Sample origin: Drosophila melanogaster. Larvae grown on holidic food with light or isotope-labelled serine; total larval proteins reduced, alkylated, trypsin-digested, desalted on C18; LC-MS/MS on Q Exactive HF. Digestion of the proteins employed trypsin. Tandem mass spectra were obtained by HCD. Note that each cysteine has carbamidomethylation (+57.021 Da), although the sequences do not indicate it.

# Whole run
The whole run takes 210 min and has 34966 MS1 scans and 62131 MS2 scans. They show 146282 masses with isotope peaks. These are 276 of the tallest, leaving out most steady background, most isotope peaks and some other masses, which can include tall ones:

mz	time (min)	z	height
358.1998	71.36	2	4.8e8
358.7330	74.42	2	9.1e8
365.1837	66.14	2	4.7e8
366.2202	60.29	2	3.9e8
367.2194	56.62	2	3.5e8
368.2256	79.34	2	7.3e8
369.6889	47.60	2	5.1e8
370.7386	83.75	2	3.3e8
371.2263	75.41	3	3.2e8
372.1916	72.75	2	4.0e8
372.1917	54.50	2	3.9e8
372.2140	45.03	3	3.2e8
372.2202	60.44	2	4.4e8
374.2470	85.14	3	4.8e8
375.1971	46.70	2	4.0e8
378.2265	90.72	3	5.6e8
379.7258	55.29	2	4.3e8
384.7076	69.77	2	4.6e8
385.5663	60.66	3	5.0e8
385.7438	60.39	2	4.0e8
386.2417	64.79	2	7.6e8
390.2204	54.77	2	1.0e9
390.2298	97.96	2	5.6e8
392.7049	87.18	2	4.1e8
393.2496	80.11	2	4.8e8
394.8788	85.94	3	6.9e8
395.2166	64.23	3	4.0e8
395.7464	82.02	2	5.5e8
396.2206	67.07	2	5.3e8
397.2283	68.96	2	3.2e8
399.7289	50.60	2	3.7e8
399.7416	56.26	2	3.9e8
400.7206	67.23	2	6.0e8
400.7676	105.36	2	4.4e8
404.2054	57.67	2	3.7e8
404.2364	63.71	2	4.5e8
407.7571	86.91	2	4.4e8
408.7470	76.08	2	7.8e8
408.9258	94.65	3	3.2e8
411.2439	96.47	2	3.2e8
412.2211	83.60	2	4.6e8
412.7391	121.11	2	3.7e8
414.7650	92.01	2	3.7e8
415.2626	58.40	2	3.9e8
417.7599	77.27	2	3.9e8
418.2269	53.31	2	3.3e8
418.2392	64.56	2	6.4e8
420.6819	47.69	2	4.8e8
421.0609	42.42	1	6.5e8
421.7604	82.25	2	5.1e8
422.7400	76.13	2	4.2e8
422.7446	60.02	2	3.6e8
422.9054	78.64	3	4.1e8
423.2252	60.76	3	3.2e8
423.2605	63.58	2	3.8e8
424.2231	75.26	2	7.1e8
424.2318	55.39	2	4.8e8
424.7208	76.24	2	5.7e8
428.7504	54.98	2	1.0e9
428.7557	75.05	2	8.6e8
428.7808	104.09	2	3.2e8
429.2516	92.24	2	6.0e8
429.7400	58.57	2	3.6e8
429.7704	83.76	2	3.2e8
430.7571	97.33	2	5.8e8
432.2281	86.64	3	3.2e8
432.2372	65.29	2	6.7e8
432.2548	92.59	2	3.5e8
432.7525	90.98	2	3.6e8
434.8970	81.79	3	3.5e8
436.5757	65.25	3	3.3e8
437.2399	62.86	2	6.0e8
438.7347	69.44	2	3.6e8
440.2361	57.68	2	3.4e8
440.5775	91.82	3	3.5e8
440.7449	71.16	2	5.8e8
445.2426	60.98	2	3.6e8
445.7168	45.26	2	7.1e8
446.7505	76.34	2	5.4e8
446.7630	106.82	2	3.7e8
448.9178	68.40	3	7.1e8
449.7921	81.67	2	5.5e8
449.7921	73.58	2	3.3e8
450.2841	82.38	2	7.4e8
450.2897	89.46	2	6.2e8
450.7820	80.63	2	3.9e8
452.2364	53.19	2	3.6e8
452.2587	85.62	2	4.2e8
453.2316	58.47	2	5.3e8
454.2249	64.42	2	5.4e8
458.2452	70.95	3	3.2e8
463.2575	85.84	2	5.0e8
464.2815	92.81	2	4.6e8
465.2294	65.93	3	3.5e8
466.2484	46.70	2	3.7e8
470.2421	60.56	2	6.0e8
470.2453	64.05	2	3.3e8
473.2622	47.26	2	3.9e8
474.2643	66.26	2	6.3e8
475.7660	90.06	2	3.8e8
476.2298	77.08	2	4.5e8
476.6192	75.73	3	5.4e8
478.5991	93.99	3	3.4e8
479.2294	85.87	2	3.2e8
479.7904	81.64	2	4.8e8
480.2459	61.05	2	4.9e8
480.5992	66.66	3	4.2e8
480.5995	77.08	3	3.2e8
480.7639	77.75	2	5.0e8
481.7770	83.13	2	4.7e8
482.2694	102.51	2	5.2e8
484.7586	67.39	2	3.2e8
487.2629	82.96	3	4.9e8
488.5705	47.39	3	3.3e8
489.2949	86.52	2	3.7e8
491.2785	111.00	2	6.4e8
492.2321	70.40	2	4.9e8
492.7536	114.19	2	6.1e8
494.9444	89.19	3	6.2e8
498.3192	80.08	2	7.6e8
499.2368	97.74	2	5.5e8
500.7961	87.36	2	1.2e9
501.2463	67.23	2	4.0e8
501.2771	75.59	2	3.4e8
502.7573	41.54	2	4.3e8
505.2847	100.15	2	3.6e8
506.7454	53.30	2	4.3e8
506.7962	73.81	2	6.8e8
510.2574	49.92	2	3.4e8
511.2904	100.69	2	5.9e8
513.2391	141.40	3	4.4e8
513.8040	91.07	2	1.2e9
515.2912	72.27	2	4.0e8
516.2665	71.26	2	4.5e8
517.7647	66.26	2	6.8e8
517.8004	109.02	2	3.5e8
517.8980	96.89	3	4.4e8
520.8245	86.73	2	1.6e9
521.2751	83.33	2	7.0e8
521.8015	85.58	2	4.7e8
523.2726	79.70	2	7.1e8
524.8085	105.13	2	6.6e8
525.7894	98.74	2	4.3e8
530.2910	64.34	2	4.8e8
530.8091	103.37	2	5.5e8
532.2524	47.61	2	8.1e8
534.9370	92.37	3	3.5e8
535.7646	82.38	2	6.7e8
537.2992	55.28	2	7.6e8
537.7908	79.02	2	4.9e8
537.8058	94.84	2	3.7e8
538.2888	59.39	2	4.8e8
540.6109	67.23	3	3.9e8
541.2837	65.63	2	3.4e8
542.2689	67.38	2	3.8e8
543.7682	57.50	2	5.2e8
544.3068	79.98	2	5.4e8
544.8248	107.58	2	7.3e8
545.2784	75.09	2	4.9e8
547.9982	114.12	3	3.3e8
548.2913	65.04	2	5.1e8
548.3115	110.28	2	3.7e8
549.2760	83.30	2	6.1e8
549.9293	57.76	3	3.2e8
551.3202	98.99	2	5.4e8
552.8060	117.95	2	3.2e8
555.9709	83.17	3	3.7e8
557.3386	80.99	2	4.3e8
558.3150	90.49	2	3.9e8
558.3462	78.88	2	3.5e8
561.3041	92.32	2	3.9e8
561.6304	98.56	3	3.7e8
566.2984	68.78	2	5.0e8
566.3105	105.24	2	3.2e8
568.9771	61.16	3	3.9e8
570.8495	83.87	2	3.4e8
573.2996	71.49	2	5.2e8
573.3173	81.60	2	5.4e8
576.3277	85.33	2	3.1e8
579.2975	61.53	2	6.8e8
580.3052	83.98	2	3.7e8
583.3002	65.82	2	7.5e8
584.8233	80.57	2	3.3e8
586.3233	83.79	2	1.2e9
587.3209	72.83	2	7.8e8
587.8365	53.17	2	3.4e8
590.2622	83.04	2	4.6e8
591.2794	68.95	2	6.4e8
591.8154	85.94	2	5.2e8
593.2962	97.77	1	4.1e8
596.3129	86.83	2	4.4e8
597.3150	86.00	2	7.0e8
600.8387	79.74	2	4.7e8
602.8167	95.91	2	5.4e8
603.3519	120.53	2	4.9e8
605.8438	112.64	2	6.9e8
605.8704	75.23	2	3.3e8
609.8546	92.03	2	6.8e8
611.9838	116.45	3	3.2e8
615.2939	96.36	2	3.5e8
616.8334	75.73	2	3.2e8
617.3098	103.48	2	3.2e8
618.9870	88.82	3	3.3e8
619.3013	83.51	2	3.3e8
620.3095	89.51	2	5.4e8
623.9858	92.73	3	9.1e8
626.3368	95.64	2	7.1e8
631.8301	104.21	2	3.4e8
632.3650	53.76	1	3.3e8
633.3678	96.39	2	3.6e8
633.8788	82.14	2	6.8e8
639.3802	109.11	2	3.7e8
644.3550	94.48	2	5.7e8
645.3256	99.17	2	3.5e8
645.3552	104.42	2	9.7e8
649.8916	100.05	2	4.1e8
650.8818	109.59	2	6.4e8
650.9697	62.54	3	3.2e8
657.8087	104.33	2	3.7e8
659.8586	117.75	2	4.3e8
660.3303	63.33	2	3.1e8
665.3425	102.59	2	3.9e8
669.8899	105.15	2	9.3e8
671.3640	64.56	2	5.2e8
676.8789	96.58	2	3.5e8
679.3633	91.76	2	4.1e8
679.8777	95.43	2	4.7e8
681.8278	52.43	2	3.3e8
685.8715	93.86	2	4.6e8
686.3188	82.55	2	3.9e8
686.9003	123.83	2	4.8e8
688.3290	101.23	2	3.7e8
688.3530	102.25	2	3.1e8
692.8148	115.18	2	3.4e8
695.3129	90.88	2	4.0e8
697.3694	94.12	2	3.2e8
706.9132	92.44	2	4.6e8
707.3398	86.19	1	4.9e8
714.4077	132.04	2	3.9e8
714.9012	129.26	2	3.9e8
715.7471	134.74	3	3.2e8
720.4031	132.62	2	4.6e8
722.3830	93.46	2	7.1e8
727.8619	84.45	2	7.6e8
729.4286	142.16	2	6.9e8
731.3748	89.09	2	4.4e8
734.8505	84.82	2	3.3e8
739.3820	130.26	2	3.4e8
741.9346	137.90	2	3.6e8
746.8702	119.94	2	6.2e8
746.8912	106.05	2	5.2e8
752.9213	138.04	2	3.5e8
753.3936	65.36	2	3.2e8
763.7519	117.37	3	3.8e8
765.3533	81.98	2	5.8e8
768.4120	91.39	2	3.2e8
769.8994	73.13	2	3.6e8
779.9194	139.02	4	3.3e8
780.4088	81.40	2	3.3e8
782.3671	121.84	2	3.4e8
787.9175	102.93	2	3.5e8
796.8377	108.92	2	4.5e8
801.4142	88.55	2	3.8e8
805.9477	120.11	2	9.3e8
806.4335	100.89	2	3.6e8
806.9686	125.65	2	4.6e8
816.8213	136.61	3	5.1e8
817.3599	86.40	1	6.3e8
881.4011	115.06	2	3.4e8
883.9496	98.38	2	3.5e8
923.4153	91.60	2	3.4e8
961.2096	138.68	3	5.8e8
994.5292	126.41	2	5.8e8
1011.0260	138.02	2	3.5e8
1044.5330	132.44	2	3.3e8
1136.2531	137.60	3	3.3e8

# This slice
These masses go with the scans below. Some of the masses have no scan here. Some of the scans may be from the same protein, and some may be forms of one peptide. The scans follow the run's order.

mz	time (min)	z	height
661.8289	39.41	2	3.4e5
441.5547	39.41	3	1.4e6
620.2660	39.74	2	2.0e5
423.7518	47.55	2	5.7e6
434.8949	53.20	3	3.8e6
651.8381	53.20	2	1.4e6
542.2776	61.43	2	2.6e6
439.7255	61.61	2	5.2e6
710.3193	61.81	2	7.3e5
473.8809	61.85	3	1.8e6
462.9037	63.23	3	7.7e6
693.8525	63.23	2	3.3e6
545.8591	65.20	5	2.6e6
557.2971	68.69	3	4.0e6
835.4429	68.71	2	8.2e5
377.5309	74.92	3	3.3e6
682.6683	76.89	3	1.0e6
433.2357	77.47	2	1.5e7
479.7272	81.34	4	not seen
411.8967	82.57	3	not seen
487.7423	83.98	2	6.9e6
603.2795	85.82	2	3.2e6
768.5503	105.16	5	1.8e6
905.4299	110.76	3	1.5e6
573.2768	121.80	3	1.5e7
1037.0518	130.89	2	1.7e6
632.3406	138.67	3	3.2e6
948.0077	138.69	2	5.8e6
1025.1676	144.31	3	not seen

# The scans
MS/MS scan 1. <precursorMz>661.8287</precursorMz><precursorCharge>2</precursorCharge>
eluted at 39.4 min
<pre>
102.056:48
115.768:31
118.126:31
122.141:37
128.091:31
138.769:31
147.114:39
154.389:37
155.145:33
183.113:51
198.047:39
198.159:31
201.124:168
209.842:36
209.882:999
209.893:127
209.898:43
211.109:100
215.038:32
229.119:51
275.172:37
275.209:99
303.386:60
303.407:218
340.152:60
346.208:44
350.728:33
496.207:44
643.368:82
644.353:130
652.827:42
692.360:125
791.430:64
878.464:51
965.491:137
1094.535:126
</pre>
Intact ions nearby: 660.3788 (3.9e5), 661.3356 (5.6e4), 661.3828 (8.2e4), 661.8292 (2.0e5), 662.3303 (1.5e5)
Top candidate: EVESSVSSAGDKK
How sure: 0.99
Source protein: Proline dehydrogenase 1, mitochondrial (slgA, Q04499)
Annotation: a1 at 102.056, y1 at 147.114, a2 at 201.124, b2-H2O at 211.109, b2 at 229.119, y2 at 275.209, b3-H2O at 340.152, prec-H2O^2+ at 652.827, y7 at 692.360, y8 at 791.430, y9 at 878.464, y10 at 965.491, y11 at 1094.535

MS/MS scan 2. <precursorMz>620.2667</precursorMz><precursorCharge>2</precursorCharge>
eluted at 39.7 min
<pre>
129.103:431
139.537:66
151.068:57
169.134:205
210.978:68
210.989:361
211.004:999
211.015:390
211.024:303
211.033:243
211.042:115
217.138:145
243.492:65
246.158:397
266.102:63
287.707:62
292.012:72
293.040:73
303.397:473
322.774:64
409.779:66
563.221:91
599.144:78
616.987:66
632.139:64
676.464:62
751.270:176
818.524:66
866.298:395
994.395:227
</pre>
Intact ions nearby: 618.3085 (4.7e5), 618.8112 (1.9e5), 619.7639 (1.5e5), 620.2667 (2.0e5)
Top candidate: LMKDCDDDAR isolated at M+1
How sure: 0.99
Source protein: Proline dehydrogenase 1, mitochondrial (slgA, Q04499)
Annotation: a2 at 217.138, y2 at 246.158, y9^2+ at 563.221, y6 at 751.270, y7 at 866.298, y8 at 994.395

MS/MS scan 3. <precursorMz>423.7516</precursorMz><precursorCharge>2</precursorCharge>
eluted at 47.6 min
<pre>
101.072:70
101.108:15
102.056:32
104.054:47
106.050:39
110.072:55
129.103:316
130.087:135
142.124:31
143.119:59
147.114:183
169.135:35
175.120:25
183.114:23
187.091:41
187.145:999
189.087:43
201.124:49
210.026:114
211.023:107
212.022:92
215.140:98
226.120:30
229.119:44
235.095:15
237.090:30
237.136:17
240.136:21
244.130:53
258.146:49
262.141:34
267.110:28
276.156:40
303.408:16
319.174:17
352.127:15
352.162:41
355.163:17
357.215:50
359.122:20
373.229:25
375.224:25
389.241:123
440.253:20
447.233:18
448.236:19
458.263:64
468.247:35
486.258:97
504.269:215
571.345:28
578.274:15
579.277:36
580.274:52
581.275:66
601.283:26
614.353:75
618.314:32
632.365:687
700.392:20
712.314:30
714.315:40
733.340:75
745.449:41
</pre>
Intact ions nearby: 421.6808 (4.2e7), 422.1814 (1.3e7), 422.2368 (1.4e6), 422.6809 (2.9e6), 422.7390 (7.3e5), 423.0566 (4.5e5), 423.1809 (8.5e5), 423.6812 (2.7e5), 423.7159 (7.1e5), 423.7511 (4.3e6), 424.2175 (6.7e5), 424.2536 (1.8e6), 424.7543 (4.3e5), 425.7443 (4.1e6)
Top candidate: TIKDLEK
How sure: 0.99
Source protein: Proline dehydrogenase 1, mitochondrial (slgA, Q04499)
Annotation: K immonium at 101.108, E immonium at 102.056, y1-H2O at 129.103, y1-NH3 at 130.087, y1 at 147.114, a2 at 187.145, int(DL-CO) at 201.124, b2 at 215.140, int(DL) at 229.119, int(KD) at 244.130, y2-H2O at 258.146, y2 at 276.156, int(IKD) at 357.215, y6^2+ at 373.229, y3 at 389.241, b4-H2O at 440.253, b4 at 458.263, y4-H2O at 486.258, y4 at 504.269, b5 at 571.345, y5-H2O at 614.353, y5 at 632.365, b6 at 700.392, y6 at 745.449

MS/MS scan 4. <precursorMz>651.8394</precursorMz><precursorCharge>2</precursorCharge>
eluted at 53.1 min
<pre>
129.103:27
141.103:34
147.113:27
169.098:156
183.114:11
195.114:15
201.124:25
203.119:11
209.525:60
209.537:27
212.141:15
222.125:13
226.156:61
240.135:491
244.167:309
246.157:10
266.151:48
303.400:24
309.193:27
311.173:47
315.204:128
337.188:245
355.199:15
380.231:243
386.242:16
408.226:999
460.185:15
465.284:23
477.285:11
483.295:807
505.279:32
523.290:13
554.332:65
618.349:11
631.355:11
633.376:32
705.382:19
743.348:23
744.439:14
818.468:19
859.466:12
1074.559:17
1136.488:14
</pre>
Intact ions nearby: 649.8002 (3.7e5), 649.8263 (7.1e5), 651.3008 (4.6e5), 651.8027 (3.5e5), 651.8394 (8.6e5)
Top candidate: EVNTDLEQAKR
How sure: 0.90
Source protein: Proline dehydrogenase 1, mitochondrial (slgA, Q04499)
Annotation: a2 at 201.124, y5 at 631.355, y6 at 744.439, y7 at 859.466, y9 at 1074.559

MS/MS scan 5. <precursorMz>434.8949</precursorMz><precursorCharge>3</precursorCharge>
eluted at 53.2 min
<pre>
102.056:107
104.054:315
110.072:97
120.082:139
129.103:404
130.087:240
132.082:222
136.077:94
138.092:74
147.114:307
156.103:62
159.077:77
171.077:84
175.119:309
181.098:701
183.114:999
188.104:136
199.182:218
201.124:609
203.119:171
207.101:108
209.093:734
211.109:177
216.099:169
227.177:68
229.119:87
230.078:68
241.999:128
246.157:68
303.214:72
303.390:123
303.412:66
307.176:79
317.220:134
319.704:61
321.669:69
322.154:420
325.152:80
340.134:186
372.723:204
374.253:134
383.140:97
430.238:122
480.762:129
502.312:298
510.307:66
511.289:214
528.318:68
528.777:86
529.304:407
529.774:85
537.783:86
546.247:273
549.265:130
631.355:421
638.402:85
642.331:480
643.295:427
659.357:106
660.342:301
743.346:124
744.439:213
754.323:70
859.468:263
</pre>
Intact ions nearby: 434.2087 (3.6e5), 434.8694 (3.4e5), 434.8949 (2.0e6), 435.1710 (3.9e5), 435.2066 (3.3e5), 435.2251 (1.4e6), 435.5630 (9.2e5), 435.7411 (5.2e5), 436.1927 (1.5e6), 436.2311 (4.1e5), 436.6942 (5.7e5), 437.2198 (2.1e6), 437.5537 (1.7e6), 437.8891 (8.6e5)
Same neutral mass as scan 4, in a different charge state and at about the same time. The peaks in common include that scan's y5, y6 and y7.
Top candidate: EVNTDLEQAKR
How sure: 0.99
Source protein: Proline dehydrogenase 1, mitochondrial (slgA, Q04499)
Annotation: a1 at 102.056, y1 at 175.119, a2 at 201.124, b2-H2O at 211.109, b2 at 229.119, y2 at 303.214, y5-H2O^2+ at 307.176, b3-H2O at 325.152, y6^2+ at 372.723, y3 at 374.253, y7^2+ at 430.238, y8^2+ at 480.762, y4 at 502.312, y9-H2O^2+ at 528.777, y9^2+ at 537.783, y5 at 631.355, y6 at 744.439, y7 at 859.468

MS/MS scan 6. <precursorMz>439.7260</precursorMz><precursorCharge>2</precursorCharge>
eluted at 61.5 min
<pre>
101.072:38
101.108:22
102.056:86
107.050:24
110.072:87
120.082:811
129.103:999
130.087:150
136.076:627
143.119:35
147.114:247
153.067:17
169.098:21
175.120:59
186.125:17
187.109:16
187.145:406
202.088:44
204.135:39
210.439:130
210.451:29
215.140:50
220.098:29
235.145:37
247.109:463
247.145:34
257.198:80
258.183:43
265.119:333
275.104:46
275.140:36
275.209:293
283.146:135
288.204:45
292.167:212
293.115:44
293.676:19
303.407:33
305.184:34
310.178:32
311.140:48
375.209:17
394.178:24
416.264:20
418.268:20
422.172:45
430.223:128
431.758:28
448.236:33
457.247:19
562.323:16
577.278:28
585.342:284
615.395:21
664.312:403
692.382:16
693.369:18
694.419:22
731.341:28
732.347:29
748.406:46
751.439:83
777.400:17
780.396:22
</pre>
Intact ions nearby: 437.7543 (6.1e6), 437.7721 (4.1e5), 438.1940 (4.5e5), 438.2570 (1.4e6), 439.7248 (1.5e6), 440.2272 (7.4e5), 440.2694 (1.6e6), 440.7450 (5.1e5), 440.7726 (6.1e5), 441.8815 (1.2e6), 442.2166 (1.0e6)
Top candidate: TLSECLR
How sure: 0.90
Source protein: Proline dehydrogenase 1, mitochondrial (slgA, Q04499)
Annotation: E immonium at 102.056, y1 at 175.120, a2 at 187.145, b2 at 215.140, y2 at 288.204, y3-H2O at 430.223, y3 at 448.236, y4 at 577.278, y5 at 664.312, y6 at 777.400
Likely co-fragmented peptide: KGYLLTGK, 2+, precursor 440.27. Ions: y1 at 147.114, b2 at 186.125, y2 at 204.135, y3 at 305.184, y4 at 418.268, y6 at 694.419, y7 at 751.439

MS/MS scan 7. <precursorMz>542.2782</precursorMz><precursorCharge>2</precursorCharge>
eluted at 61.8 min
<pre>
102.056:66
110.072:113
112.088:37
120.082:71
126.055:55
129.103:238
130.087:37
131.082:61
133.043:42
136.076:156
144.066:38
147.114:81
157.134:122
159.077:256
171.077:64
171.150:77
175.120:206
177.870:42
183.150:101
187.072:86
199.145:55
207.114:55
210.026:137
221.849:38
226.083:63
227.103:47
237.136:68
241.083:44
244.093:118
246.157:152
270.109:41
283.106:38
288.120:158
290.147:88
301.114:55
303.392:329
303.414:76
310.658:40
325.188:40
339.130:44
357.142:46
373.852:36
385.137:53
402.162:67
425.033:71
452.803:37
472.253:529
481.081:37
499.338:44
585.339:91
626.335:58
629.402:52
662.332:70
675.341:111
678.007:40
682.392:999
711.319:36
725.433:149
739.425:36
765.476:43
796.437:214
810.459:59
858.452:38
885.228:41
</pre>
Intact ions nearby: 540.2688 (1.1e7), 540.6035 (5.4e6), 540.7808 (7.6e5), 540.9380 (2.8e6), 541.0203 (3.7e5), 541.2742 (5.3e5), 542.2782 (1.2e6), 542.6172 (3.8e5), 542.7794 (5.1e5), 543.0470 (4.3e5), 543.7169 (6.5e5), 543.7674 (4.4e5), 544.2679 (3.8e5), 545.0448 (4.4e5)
Top candidate: TGENPLPEAR
How sure: 0.99
Source protein: Cuticular protein 67B (Cpr67B, Q9VSY0)
Annotation: E immonium at 102.056, R-NH3 immonium at 112.088, a2 at 131.082, b2 at 159.077, y1 at 175.120, int(GE) at 187.072, int(EN-H2O) at 226.083, int(PE) at 227.103, int(EN) at 244.093, y2 at 246.157, b3-H2O at 270.109, int(GEN-H2O) at 283.106, b3 at 288.120, int(GEN) at 301.114, int(NPL) at 325.188, b4-NH3 at 385.137, b4 at 402.162, y4 at 472.253, y5 at 585.339, y6 at 682.392, y7 at 796.437

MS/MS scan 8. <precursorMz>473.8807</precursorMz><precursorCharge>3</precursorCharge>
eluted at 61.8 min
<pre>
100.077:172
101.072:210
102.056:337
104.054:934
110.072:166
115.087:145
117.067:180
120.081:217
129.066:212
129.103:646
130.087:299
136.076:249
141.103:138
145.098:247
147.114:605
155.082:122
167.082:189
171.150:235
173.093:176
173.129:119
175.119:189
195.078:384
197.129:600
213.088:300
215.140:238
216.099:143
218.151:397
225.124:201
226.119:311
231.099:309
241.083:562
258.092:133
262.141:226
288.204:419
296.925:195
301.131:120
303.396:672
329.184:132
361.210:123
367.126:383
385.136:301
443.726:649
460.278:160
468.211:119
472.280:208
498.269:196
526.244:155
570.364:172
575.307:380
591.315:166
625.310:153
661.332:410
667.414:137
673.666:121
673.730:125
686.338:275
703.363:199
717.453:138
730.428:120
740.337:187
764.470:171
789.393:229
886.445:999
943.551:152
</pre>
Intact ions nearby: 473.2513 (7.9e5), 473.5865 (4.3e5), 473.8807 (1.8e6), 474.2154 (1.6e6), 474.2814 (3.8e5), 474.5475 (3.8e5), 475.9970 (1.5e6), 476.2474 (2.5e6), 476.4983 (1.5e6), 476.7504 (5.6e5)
Top candidate: EEGSMPQYHVDK
How sure: 0.99
Source protein: Proline dehydrogenase 1, mitochondrial (slgA, Q04499)
Annotation: Q immonium at 101.072, a1 at 102.056, M immonium at 104.054, H immonium at 110.072, y1-H2O at 129.103, y1-NH3 at 130.087, Y immonium at 136.076, y1 at 147.114, a2 at 231.099, b2-H2O at 241.083, y2 at 262.141, y3 at 361.210, b4-H2O at 385.136, y7^2+ at 443.726, y4 at 498.269, int(PQYH) at 526.244, int(PQYHV) at 625.310, y5 at 661.332, int(PQYHVD) at 740.337, y6 at 789.393, y7 at 886.445

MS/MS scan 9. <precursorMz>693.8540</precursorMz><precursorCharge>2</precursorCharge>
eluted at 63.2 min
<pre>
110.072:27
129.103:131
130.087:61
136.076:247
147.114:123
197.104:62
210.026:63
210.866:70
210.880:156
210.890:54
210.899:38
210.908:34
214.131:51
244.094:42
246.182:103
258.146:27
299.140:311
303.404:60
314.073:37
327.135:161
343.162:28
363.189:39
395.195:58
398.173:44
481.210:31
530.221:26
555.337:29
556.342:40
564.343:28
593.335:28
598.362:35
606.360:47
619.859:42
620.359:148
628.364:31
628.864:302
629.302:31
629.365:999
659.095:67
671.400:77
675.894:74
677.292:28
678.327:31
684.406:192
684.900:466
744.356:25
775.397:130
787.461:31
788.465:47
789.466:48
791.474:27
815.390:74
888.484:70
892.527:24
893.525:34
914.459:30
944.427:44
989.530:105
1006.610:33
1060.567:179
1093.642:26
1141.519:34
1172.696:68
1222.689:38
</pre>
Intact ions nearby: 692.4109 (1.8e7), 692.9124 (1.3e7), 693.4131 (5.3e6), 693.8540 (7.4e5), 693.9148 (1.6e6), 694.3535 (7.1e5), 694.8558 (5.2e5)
Top candidate: YYATLGDNKDVK
How sure: 0.99
Source protein: Proline dehydrogenase 1, mitochondrial (slgA, Q04499)
Annotation: y1-H2O at 129.103, y1-NH3 at 130.087, Y immonium at 136.076, y1 at 147.114, y2 at 246.182, a2 at 299.140, b2 at 327.135, b3 at 398.173, b4-H2O at 481.210, y7 at 775.397, y8 at 888.484, y9 at 989.530, y10 at 1060.567, b10 at 1141.519

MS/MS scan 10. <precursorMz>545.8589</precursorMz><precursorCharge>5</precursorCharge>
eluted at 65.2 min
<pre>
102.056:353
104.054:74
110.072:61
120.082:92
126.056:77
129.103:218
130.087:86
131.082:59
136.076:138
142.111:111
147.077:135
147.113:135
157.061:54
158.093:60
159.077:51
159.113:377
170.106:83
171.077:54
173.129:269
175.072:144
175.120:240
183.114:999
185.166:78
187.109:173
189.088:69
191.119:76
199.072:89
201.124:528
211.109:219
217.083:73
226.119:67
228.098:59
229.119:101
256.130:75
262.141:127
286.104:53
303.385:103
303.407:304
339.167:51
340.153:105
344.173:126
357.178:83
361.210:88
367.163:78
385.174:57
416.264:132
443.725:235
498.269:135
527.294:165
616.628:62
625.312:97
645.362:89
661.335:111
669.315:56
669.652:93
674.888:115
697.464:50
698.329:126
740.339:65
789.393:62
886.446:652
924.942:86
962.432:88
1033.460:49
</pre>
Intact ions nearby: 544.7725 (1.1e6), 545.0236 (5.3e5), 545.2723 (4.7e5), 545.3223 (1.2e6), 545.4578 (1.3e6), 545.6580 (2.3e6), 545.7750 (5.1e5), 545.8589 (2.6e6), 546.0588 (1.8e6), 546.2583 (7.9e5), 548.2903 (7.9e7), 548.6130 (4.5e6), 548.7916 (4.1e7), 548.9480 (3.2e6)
Top candidate: EVESSVSSAGDKKEEGSMPQYHVDK isolated at M+2
How sure: 0.90
Source protein: Proline dehydrogenase 1, mitochondrial (slgA, Q04499)
Annotation: a1 at 102.056, M immonium at 104.054, H immonium at 110.072, y1-H2O at 129.103, y1-NH3 at 130.087, Y immonium at 136.076, y1 at 147.113, a2 at 201.124, b2-H2O at 211.109, b2 at 229.119, y2 at 262.141, b3-H2O at 340.153, y3 at 361.210, y7^2+ at 443.725, y4 at 498.269, y16^3+ at 616.628, int(PQYHV) at 625.312, y5 at 661.335, y18^3+ at 669.315, y18^3+ isotope at 669.652, y19^3+ at 698.329, int(PQYHVD) at 740.339, y6 at 789.393, y7 at 886.446

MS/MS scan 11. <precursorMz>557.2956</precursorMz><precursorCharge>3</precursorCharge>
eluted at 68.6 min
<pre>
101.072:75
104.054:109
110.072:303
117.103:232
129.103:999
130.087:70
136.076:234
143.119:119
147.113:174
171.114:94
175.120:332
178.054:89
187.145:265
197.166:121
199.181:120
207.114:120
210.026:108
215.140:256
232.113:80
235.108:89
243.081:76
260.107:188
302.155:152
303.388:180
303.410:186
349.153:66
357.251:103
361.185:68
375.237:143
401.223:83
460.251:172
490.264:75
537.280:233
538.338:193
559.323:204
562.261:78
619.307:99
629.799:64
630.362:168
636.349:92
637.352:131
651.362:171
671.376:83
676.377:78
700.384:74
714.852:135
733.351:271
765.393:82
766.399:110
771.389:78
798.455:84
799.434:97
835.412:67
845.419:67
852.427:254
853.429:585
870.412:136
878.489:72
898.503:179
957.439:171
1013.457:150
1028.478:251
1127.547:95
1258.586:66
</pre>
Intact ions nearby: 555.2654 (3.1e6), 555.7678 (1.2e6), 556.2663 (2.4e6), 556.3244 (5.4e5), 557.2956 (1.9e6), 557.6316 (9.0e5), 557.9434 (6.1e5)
Top candidate: KIGIMVASHNEDTVR
How sure: 0.99
Source protein: Proline dehydrogenase 1, mitochondrial (slgA, Q04499)
Annotation: M immonium at 104.054, H immonium at 110.072, y1 at 175.120, int(GIM) at 302.155, y3 at 375.237, int(GIMV) at 401.223, y4 at 490.264, y5 at 619.307, y11^2+ at 629.799, y13^2+ at 714.852, y6 at 733.351, y14^2+ at 771.389, y7 at 870.412, y8 at 957.439, y9 at 1028.478, y10 at 1127.547, y11 at 1258.586

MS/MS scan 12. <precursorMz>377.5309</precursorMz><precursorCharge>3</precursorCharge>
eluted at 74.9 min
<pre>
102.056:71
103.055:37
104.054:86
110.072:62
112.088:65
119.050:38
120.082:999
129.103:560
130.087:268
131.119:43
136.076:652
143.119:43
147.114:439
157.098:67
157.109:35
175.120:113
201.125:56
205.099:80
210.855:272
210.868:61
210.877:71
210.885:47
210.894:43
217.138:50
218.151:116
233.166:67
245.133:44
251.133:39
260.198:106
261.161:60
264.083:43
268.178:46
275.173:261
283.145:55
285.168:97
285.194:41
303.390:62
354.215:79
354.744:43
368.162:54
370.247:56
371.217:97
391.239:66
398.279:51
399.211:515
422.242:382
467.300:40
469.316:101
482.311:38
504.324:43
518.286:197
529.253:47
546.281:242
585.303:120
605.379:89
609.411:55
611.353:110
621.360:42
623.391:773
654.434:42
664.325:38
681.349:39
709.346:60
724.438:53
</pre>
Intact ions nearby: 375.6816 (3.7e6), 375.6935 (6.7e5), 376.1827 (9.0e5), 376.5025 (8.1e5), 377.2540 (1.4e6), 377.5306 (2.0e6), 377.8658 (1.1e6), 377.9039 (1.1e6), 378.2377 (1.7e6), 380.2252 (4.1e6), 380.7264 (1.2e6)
Top candidate: RQNFYFGAK
How sure: 0.99
Source protein: Proline dehydrogenase 1, mitochondrial (slgA, Q04499)
Annotation: R-NH3 immonium at 112.088, F immonium at 120.082, y1-H2O at 129.103, y1-NH3 at 130.087, Y immonium at 136.076, y1 at 147.114, y2-NH3 at 201.125, int(FG) at 205.099, y2 at 218.151, y3 at 275.173, b2 at 285.168, int(YFG) at 368.162, a3 at 371.217, b3 at 399.211, y4 at 422.242, a4 at 518.286, b4-NH3 at 529.253, b4 at 546.281, y5 at 585.303, a5 at 681.349, b5 at 709.346

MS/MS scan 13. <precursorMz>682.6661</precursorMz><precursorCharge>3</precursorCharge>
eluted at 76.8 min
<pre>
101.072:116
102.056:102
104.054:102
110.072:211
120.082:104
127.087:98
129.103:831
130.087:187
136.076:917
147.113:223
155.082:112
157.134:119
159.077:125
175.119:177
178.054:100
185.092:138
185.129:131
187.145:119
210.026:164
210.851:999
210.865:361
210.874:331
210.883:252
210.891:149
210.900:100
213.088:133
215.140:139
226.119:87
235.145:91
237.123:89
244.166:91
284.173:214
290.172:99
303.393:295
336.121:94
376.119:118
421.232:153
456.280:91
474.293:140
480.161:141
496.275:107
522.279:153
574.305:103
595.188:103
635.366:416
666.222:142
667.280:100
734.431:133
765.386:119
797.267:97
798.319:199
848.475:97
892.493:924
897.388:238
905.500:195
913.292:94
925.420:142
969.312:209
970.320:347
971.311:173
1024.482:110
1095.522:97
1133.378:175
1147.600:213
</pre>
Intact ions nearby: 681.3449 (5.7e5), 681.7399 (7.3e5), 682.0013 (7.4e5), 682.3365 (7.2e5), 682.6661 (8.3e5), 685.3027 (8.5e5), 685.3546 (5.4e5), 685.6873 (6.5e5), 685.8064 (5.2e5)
Top candidate: KYMEDMVGGQGNVLTHHK isolated at M+2
How sure: 0.99
Source protein: Proline dehydrogenase 1, mitochondrial (slgA, Q04499)
Annotation: Q immonium at 101.072, E immonium at 102.056, M immonium at 104.054, H immonium at 110.072, y1-H2O at 129.103, y1-NH3 at 130.087, Y immonium at 136.076, y1 at 147.113, y2 at 284.173, int(MED) at 376.119, y3 at 421.232, y4 at 522.279, y11^2+ at 574.305, y5 at 635.366, b5 at 667.280, y6 at 734.431, b6 at 798.319, y7 at 848.475, b7 at 897.388, y8 at 905.500, y11 at 1147.600

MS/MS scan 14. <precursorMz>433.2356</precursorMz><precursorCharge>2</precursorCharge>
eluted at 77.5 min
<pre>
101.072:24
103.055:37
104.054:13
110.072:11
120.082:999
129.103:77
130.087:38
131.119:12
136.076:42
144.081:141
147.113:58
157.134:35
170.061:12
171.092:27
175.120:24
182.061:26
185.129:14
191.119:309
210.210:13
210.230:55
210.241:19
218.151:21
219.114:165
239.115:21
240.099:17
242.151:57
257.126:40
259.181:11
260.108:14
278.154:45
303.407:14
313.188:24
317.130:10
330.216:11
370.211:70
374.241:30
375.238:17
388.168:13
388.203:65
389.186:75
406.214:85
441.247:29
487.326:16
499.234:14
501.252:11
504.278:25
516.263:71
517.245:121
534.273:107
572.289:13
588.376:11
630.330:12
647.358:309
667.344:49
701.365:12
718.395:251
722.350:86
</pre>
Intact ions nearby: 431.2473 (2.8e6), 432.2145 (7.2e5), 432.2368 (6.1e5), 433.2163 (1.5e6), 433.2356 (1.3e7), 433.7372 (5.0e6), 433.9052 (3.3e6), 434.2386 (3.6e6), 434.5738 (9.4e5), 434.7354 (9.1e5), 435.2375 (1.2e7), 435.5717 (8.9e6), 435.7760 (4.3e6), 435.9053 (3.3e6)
Top candidate: FAIQQMK
How sure: 0.99
Source protein: Proline dehydrogenase 1, mitochondrial (slgA, Q04499)
Annotation: Q immonium at 101.072, M immonium at 104.054, F immonium at 120.082, y1-H2O at 129.103, y1-NH3 at 130.087, y1 at 147.113, int(AI-CO) at 157.134, int(AI) at 185.129, a2 at 191.119, b2 at 219.114, int(IQ) at 242.151, int(QQ) at 257.126, int(QM) at 260.108, y2 at 278.154, int(AIQ) at 313.188, int(IQQ) at 370.211, int(QQM) at 388.168, y3-H2O at 388.203, y3-NH3 at 389.186, y3 at 406.214, int(AIQQ) at 441.247, int(IQQM) at 501.252, y4-H2O at 516.263, y4-NH3 at 517.245, y4 at 534.273, y5-NH3 at 630.330, y5 at 647.358, y6-NH3 at 701.365, y6 at 718.395

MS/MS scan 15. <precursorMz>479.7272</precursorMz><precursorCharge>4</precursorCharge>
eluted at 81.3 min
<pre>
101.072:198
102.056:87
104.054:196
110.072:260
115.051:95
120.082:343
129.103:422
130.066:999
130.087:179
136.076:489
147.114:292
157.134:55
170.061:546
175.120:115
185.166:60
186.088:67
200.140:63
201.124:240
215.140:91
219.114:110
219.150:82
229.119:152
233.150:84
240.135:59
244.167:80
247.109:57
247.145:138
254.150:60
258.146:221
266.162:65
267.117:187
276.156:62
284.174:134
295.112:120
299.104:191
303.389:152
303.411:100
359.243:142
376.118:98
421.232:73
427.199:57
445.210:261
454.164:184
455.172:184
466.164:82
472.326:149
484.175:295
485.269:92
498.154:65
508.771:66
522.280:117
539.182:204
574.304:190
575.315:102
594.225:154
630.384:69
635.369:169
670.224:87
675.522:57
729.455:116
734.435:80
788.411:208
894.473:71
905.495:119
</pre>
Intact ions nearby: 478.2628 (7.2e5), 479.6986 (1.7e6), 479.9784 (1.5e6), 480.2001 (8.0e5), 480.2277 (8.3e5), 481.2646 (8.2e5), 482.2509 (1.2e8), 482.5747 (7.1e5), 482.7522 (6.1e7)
Top candidate: YMEDMVGGQGNVLTHHK
How sure: 0.99
Source protein: Proline dehydrogenase 1, mitochondrial (slgA, Q04499)
Annotation: Q immonium at 101.072, E immonium at 102.056, M immonium at 104.054, H immonium at 110.072, y1-H2O at 129.103, y1-NH3 at 130.087, Y immonium at 136.076, y1 at 147.114, y2-H2O at 266.162, a2 at 267.117, y2 at 284.174, b2 at 295.112, int(MED) at 376.118, y3 at 421.232, y9-NH3^2+ at 508.771, y4 at 522.280, b4 at 539.182, y11^2+ at 574.304, y5 at 635.369, b5 at 670.224, y6 at 734.435, y8 at 905.495

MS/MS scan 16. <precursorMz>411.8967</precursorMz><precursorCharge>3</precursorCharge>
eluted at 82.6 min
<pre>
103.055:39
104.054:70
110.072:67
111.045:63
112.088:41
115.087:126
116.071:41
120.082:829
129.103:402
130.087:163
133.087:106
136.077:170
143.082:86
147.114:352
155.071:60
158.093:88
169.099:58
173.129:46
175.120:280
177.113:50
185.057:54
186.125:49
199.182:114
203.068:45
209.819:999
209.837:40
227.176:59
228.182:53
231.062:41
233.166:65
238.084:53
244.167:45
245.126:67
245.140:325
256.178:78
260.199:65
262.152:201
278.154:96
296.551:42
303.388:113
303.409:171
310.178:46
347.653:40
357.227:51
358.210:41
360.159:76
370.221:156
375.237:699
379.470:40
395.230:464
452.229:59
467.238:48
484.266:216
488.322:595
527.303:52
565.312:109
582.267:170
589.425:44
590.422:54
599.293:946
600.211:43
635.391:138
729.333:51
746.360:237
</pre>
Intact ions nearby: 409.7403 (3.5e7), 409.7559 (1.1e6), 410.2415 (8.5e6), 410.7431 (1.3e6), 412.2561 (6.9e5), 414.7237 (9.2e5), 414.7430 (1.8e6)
Top candidate: RVNNDFLLSR
How sure: 0.99
Source protein: MIP04578p (C1C5A7)
Annotation: R-NH3 immonium at 112.088, F immonium at 120.082, y1-NH3 at 158.093, y1 at 175.120, int(LL-CO) at 199.182, int(LL) at 227.176, a2 at 228.182, y2-NH3 at 245.126, b2 at 256.178, y2 at 262.152, y3-H2O at 357.227, y3-NH3 at 358.210, b3 at 370.221, y3 at 375.237, b4-NH3 at 467.238, b4 at 484.266, y4 at 488.322, b5-NH3 at 582.267, b5 at 599.293, y5 at 635.391, b6-NH3 at 729.333, b6 at 746.360

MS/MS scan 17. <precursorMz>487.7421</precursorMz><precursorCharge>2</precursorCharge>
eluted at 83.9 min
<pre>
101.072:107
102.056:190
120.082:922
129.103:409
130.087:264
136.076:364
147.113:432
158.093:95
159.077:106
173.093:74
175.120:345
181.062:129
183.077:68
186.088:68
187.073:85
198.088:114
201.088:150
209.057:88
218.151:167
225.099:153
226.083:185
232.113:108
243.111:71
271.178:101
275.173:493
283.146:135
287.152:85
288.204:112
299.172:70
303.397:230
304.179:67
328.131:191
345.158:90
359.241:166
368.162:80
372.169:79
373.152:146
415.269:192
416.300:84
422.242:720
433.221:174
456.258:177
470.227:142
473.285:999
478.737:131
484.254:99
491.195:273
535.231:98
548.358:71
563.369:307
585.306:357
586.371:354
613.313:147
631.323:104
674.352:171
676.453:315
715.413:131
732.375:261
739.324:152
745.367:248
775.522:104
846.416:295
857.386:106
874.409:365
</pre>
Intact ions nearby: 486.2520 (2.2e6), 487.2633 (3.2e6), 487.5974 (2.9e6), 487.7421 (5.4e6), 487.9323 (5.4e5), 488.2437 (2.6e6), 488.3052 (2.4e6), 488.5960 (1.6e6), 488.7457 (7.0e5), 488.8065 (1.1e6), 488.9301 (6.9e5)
Relative to scan 12, this peptide measures about 156.10 Da lighter. Recurring here: that scan's y1, y2, y3, y4 and y5. Shifted by that mass: that scan's b3 to 243.111 (b2 here).
Top candidate: QNFYFGAK
How sure: 0.99
Source protein: Proline dehydrogenase 1, mitochondrial (slgA, Q04499)
Annotation: a1 at 101.072, F immonium at 120.082, y1-H2O at 129.103, y1-NH3 at 130.087, Y immonium at 136.076, y1 at 147.113, y2 at 218.151, b2-H2O at 225.099, b2-NH3 at 226.083, b2 at 243.111, y3 at 275.173, int(YFG) at 368.162, b3-H2O at 372.169, b3-NH3 at 373.152, y4 at 422.242, prec-H2O^2+ at 478.737, b4-H2O at 535.231, y5 at 585.306, y6 at 732.375, b6-H2O at 739.324, y7 at 846.416
Likely co-fragmented peptide: FREPTNEINALR, 3+, precursor 487.26. Ions: y1 at 175.120, y2 at 288.204, b2 at 304.179, y3 at 359.241, b3 at 433.221, y4 at 473.285, y5 at 586.371, b5 at 631.323, y6 at 715.413, b6 at 745.367, b7 at 874.409

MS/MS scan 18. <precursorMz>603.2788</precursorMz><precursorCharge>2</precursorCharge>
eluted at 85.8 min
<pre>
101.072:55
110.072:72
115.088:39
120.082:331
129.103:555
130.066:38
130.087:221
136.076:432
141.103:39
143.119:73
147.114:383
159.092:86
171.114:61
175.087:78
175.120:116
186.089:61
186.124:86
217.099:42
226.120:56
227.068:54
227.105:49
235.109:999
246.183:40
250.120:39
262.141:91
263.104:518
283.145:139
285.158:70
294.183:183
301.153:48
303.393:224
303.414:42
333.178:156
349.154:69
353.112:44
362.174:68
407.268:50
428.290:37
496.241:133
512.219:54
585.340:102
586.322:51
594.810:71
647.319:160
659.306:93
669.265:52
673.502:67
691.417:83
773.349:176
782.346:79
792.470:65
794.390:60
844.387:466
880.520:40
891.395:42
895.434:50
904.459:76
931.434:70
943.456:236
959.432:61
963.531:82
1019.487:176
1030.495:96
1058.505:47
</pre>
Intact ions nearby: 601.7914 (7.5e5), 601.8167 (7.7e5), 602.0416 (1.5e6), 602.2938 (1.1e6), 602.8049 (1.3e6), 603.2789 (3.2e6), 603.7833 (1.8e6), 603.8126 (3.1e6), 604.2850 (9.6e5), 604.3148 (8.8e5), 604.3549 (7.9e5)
Top candidate: DFVANYYADK
How sure: 0.99
Source protein: Cuticular protein 67B (Cpr67B, Q9VSY0)
Annotation: F immonium at 120.082, y1-H2O at 129.103, y1-NH3 at 130.087, Y immonium at 136.076, int(VA-CO) at 143.119, y1 at 147.114, int(VA) at 171.114, int(AN) at 186.089, a2 at 235.109, y2 at 262.141, b2 at 263.104, int(VAN) at 285.158, y3 at 333.178, int(ANY) at 349.154, b3 at 362.174, y4 at 496.241, int(ANYY) at 512.219, y5 at 659.306, y6 at 773.349, y7 at 844.387, y8 at 943.456

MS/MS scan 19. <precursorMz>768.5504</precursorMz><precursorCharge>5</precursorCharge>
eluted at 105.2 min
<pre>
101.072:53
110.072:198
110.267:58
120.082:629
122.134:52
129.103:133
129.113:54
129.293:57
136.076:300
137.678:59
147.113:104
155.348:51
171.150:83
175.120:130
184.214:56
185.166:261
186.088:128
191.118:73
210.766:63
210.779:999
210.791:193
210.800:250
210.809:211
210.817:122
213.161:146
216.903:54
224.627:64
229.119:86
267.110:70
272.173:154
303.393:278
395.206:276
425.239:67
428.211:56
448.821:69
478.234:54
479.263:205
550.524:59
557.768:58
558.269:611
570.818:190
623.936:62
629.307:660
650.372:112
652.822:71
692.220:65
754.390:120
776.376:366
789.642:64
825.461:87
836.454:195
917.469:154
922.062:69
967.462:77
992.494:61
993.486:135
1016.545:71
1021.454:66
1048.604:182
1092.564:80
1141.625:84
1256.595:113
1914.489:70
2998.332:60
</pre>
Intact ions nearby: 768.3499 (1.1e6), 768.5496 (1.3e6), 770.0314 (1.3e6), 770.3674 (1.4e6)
Top candidate: VIEHPEEYVEEHYDAHQYHGQDGLGQFAYGYR isolated at M+2
How sure: 0.55
Source protein: Cuticular protein 67B (Cpr67B, Q9VSY0), if the peptide is right
Annotation: Q immonium at 101.072, H immonium at 110.072, F immonium at 120.082, R immonium at 129.113, Y immonium at 136.076, y1 at 175.120, a2 at 185.166, b2 at 213.161, y3 at 395.206, b4 at 479.263, y10-NH3^2+ at 557.768, y4 at 558.269, y5 at 629.307, y6 at 776.376

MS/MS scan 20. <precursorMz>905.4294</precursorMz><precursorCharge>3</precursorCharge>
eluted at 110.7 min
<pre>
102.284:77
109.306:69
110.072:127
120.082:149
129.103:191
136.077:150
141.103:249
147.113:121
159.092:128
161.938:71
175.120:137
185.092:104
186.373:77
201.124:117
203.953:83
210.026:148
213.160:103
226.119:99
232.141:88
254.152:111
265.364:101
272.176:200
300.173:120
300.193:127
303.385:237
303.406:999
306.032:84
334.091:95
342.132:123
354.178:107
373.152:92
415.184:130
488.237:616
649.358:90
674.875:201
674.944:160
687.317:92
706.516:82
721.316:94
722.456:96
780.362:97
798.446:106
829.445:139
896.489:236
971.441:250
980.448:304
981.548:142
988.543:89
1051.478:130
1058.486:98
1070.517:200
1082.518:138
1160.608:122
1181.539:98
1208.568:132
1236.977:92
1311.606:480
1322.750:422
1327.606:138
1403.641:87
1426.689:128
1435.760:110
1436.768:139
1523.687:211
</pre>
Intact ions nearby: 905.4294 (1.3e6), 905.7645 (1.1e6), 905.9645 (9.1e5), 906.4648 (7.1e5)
Top candidate: LWGELAAAAGHNPDPYAAEYQQEGR
How sure: 0.90
Source protein: Cuticular protein 67B (Cpr67B, Q9VSY0)
Annotation: H immonium at 110.072, Y immonium at 136.077, W immonium at 159.092, y1 at 175.120, y2 at 232.141, a2 at 272.176, b2 at 300.173, int(WGE) at 373.152, y6 at 780.362, y8 at 980.448, y9 at 1051.478, y20^2+ at 1058.486, y11 at 1311.606, y13 at 1523.687
Likely co-fragmented peptide: LASIVEQVAECHLEGR, 2+, precursor 905.96. Ions: y8 at 971.441, y9 at 1070.517, y11 at 1327.606, y12 at 1426.689

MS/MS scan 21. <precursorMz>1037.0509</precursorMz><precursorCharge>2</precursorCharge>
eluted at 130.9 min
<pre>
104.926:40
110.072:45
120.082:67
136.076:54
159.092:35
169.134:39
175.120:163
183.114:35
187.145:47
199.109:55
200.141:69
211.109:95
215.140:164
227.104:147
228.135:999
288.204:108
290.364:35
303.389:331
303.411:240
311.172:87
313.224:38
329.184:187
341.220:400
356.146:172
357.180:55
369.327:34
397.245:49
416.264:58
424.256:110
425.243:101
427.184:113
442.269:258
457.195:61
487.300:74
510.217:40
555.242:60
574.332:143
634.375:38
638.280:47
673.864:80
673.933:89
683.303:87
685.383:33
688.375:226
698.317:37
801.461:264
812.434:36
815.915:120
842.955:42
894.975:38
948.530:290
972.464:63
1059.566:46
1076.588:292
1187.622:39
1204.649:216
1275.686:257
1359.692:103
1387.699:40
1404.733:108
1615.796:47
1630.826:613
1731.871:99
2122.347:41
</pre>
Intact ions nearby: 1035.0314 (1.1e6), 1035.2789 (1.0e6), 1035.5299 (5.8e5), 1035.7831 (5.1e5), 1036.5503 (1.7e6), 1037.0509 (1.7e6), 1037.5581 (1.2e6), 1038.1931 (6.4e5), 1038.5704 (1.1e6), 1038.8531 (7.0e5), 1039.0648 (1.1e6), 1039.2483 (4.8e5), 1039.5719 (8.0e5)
Top candidate: INITPEEAQQFLNSAQLR isolated at M+1
How sure: 0.99
Source protein: Cuticular protein 67B (Cpr67B, Q9VSY0)
Annotation: F immonium at 120.082, y1 at 175.120, int(IT-CO) at 187.145, int(TP) at 199.109, a2 at 200.141, b2-NH3 at 211.109, int(IT) at 215.140, int(PE) at 227.104, b2 at 228.135, y2 at 288.204, int(NIT-H2O) at 311.172, a3 at 313.224, int(NIT) at 329.184, b3 at 341.220, int(PEE) at 356.146, y3 at 416.264, b4-H2O at 424.256, b4-NH3 at 425.243, int(PEEA) at 427.184, b4 at 442.269, int(TPEE) at 457.195, y4 at 487.300, int(PEEAQ) at 555.242, y5 at 574.332, int(PEEAQQ) at 683.303, y6 at 688.375, y7 at 801.461, y14^2+ at 815.915, y8 at 948.530, y9-NH3 at 1059.566, y9 at 1076.588, y10-NH3 at 1187.622, y10 at 1204.649, y11 at 1275.686, y12-NH3 at 1387.699, y12 at 1404.733, y14 at 1630.826, y15 at 1731.871

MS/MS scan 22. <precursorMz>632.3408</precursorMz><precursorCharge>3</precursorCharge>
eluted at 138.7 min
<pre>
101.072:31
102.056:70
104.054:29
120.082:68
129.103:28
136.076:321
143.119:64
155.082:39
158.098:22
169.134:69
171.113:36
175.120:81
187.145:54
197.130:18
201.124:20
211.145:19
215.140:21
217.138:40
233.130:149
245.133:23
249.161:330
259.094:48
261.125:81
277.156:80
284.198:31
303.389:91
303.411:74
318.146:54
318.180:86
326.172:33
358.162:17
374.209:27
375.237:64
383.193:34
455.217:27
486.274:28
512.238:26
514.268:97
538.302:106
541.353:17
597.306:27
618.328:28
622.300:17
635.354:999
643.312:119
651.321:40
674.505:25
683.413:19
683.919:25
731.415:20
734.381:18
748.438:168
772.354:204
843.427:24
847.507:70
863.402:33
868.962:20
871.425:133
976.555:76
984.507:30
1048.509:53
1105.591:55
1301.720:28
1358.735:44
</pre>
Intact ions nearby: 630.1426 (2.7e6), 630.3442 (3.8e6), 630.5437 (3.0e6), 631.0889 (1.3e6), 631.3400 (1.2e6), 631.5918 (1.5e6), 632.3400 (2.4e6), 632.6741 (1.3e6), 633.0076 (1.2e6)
Top candidate: YIPYGPVEEVLPYLSR
How sure: 0.99
Source protein: Proline dehydrogenase 1, mitochondrial (slgA, Q04499)
Annotation: E immonium at 102.056, Y immonium at 136.076, int(GP) at 155.082, int(PV-CO) at 169.134, y1 at 175.120, int(PV) at 197.130, int(LS) at 201.124, int(IP) at 211.145, int(PY-CO) at 233.130, a2 at 249.161, int(EE) at 259.094, int(PY) at 261.125, b2 at 277.156, int(PYG) at 318.146, y5^2+ at 318.180, int(PVE) at 326.172, int(VEE) at 358.162, b3 at 374.209, y3 at 375.237, int(GPVE) at 383.193, int(PVEE) at 455.217, int(PYGPV) at 514.268, y4 at 538.302, y5-NH3 at 618.328, y5 at 635.354, int(PYGPVE) at 643.312, y6-NH3 at 731.415, y6 at 748.438, y7 at 847.507, y8 at 976.555, b9 at 1048.509, y9 at 1105.591, y11 at 1301.720, y12 at 1358.735

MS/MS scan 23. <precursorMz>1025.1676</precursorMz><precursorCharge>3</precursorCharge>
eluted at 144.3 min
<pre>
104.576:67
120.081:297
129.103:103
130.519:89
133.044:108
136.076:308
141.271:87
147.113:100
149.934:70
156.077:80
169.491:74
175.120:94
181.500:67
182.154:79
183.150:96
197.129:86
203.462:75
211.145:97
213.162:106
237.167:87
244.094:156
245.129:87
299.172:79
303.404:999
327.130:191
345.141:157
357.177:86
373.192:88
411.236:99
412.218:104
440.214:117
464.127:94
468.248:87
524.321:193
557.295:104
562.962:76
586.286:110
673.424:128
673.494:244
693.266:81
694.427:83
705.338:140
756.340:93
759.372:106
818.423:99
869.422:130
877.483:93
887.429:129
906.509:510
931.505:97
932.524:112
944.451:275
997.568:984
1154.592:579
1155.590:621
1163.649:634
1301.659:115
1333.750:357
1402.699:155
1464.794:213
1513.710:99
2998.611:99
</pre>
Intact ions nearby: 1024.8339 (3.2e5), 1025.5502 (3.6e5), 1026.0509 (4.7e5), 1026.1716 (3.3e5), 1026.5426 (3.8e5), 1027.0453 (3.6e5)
Top candidate: VICFGQLLGMCDYITFPLGQAGYSAYK isolated at M+1
How sure: 0.99
Source protein: Proline dehydrogenase 1, mitochondrial (slgA, Q04499)
Annotation: F immonium at 120.081, y1-H2O at 129.103, C(cam) immonium at 133.044, Y immonium at 136.076, y1 at 147.113, b2 at 213.162, int(GQL) at 299.172, b3 at 373.192, int(GMCD) at 464.127, y4 at 468.248, b6 at 705.338, y7 at 759.372, b7 at 818.423, y8-H2O at 869.422, y8 at 887.429, b8 at 931.505, y9 at 944.451, y11 at 1154.592, y11 isotope at 1155.590, y12 at 1301.659, y13 at 1402.699

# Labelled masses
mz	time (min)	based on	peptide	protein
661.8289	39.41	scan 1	EVESSVSSAGDKK	slgA
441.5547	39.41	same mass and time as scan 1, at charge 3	EVESSVSSAGDKK	slgA
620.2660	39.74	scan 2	LMKDCDDDAR isolated at M+1	slgA
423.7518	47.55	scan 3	TIKDLEK	slgA
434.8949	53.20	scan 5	EVNTDLEQAKR	slgA
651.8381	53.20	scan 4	EVNTDLEQAKR	slgA
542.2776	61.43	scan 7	TGENPLPEAR	Cpr67B
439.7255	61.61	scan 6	TLSECLR	slgA
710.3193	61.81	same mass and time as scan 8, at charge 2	EEGSMPQYHVDK	slgA
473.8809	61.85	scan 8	EEGSMPQYHVDK	slgA
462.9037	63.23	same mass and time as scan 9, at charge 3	YYATLGDNKDVK	slgA
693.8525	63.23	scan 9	YYATLGDNKDVK	slgA
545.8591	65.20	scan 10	EVESSVSSAGDKKEEGSMPQYHVDK isolated at M+2	slgA
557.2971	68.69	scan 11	KIGIMVASHNEDTVR	slgA
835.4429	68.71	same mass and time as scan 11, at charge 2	KIGIMVASHNEDTVR	slgA
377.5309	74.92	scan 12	RQNFYFGAK	slgA
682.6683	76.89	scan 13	KYMEDMVGGQGNVLTHHK isolated at M+2	slgA
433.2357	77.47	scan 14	FAIQQMK	slgA
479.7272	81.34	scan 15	YMEDMVGGQGNVLTHHK	slgA
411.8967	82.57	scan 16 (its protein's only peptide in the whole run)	RVNNDFLLSR	MIP04578p (C1C5A7) (rests on one peptide)
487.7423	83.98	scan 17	QNFYFGAK	slgA
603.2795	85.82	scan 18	DFVANYYADK	Cpr67B
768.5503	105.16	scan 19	VIEHPEEYVEEHYDAHQYHGQDGLGQFAYGYR isolated at M+2 (uncertain)	Cpr67B, if the peptide is right
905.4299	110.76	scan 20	LWGELAAAAGHNPDPYAAEYQQEGR	Cpr67B
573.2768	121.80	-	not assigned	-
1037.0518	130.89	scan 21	INITPEEAQQFLNSAQLR isolated at M+1	Cpr67B
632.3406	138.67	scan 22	YIPYGPVEEVLPYLSR	slgA
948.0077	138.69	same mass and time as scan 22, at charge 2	YIPYGPVEEVLPYLSR	slgA
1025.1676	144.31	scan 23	VICFGQLLGMCDYITFPLGQAGYSAYK isolated at M+1	slgA

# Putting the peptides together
- Scans 1, 2, 3, 4, 5, 6, 8, 9, 10, 11, 12, 13, 14, 15, 17, 22 and 23: 16 peptides of Proline dehydrogenase 1, mitochondrial (slgA, Q04499). These scans cover residues 222-246, 330-366, 490-508, 545-551, 555-586 and 596-638 of its 681 residues.
- Scans 7, 18, 20 and 21: 4 peptides of Cuticular protein 67B (Cpr67B, Q9VSY0). These scans cover residues 23-40, 51-60, 132-141 and 174-198 of its 260 residues. Scan 19 may belong here too.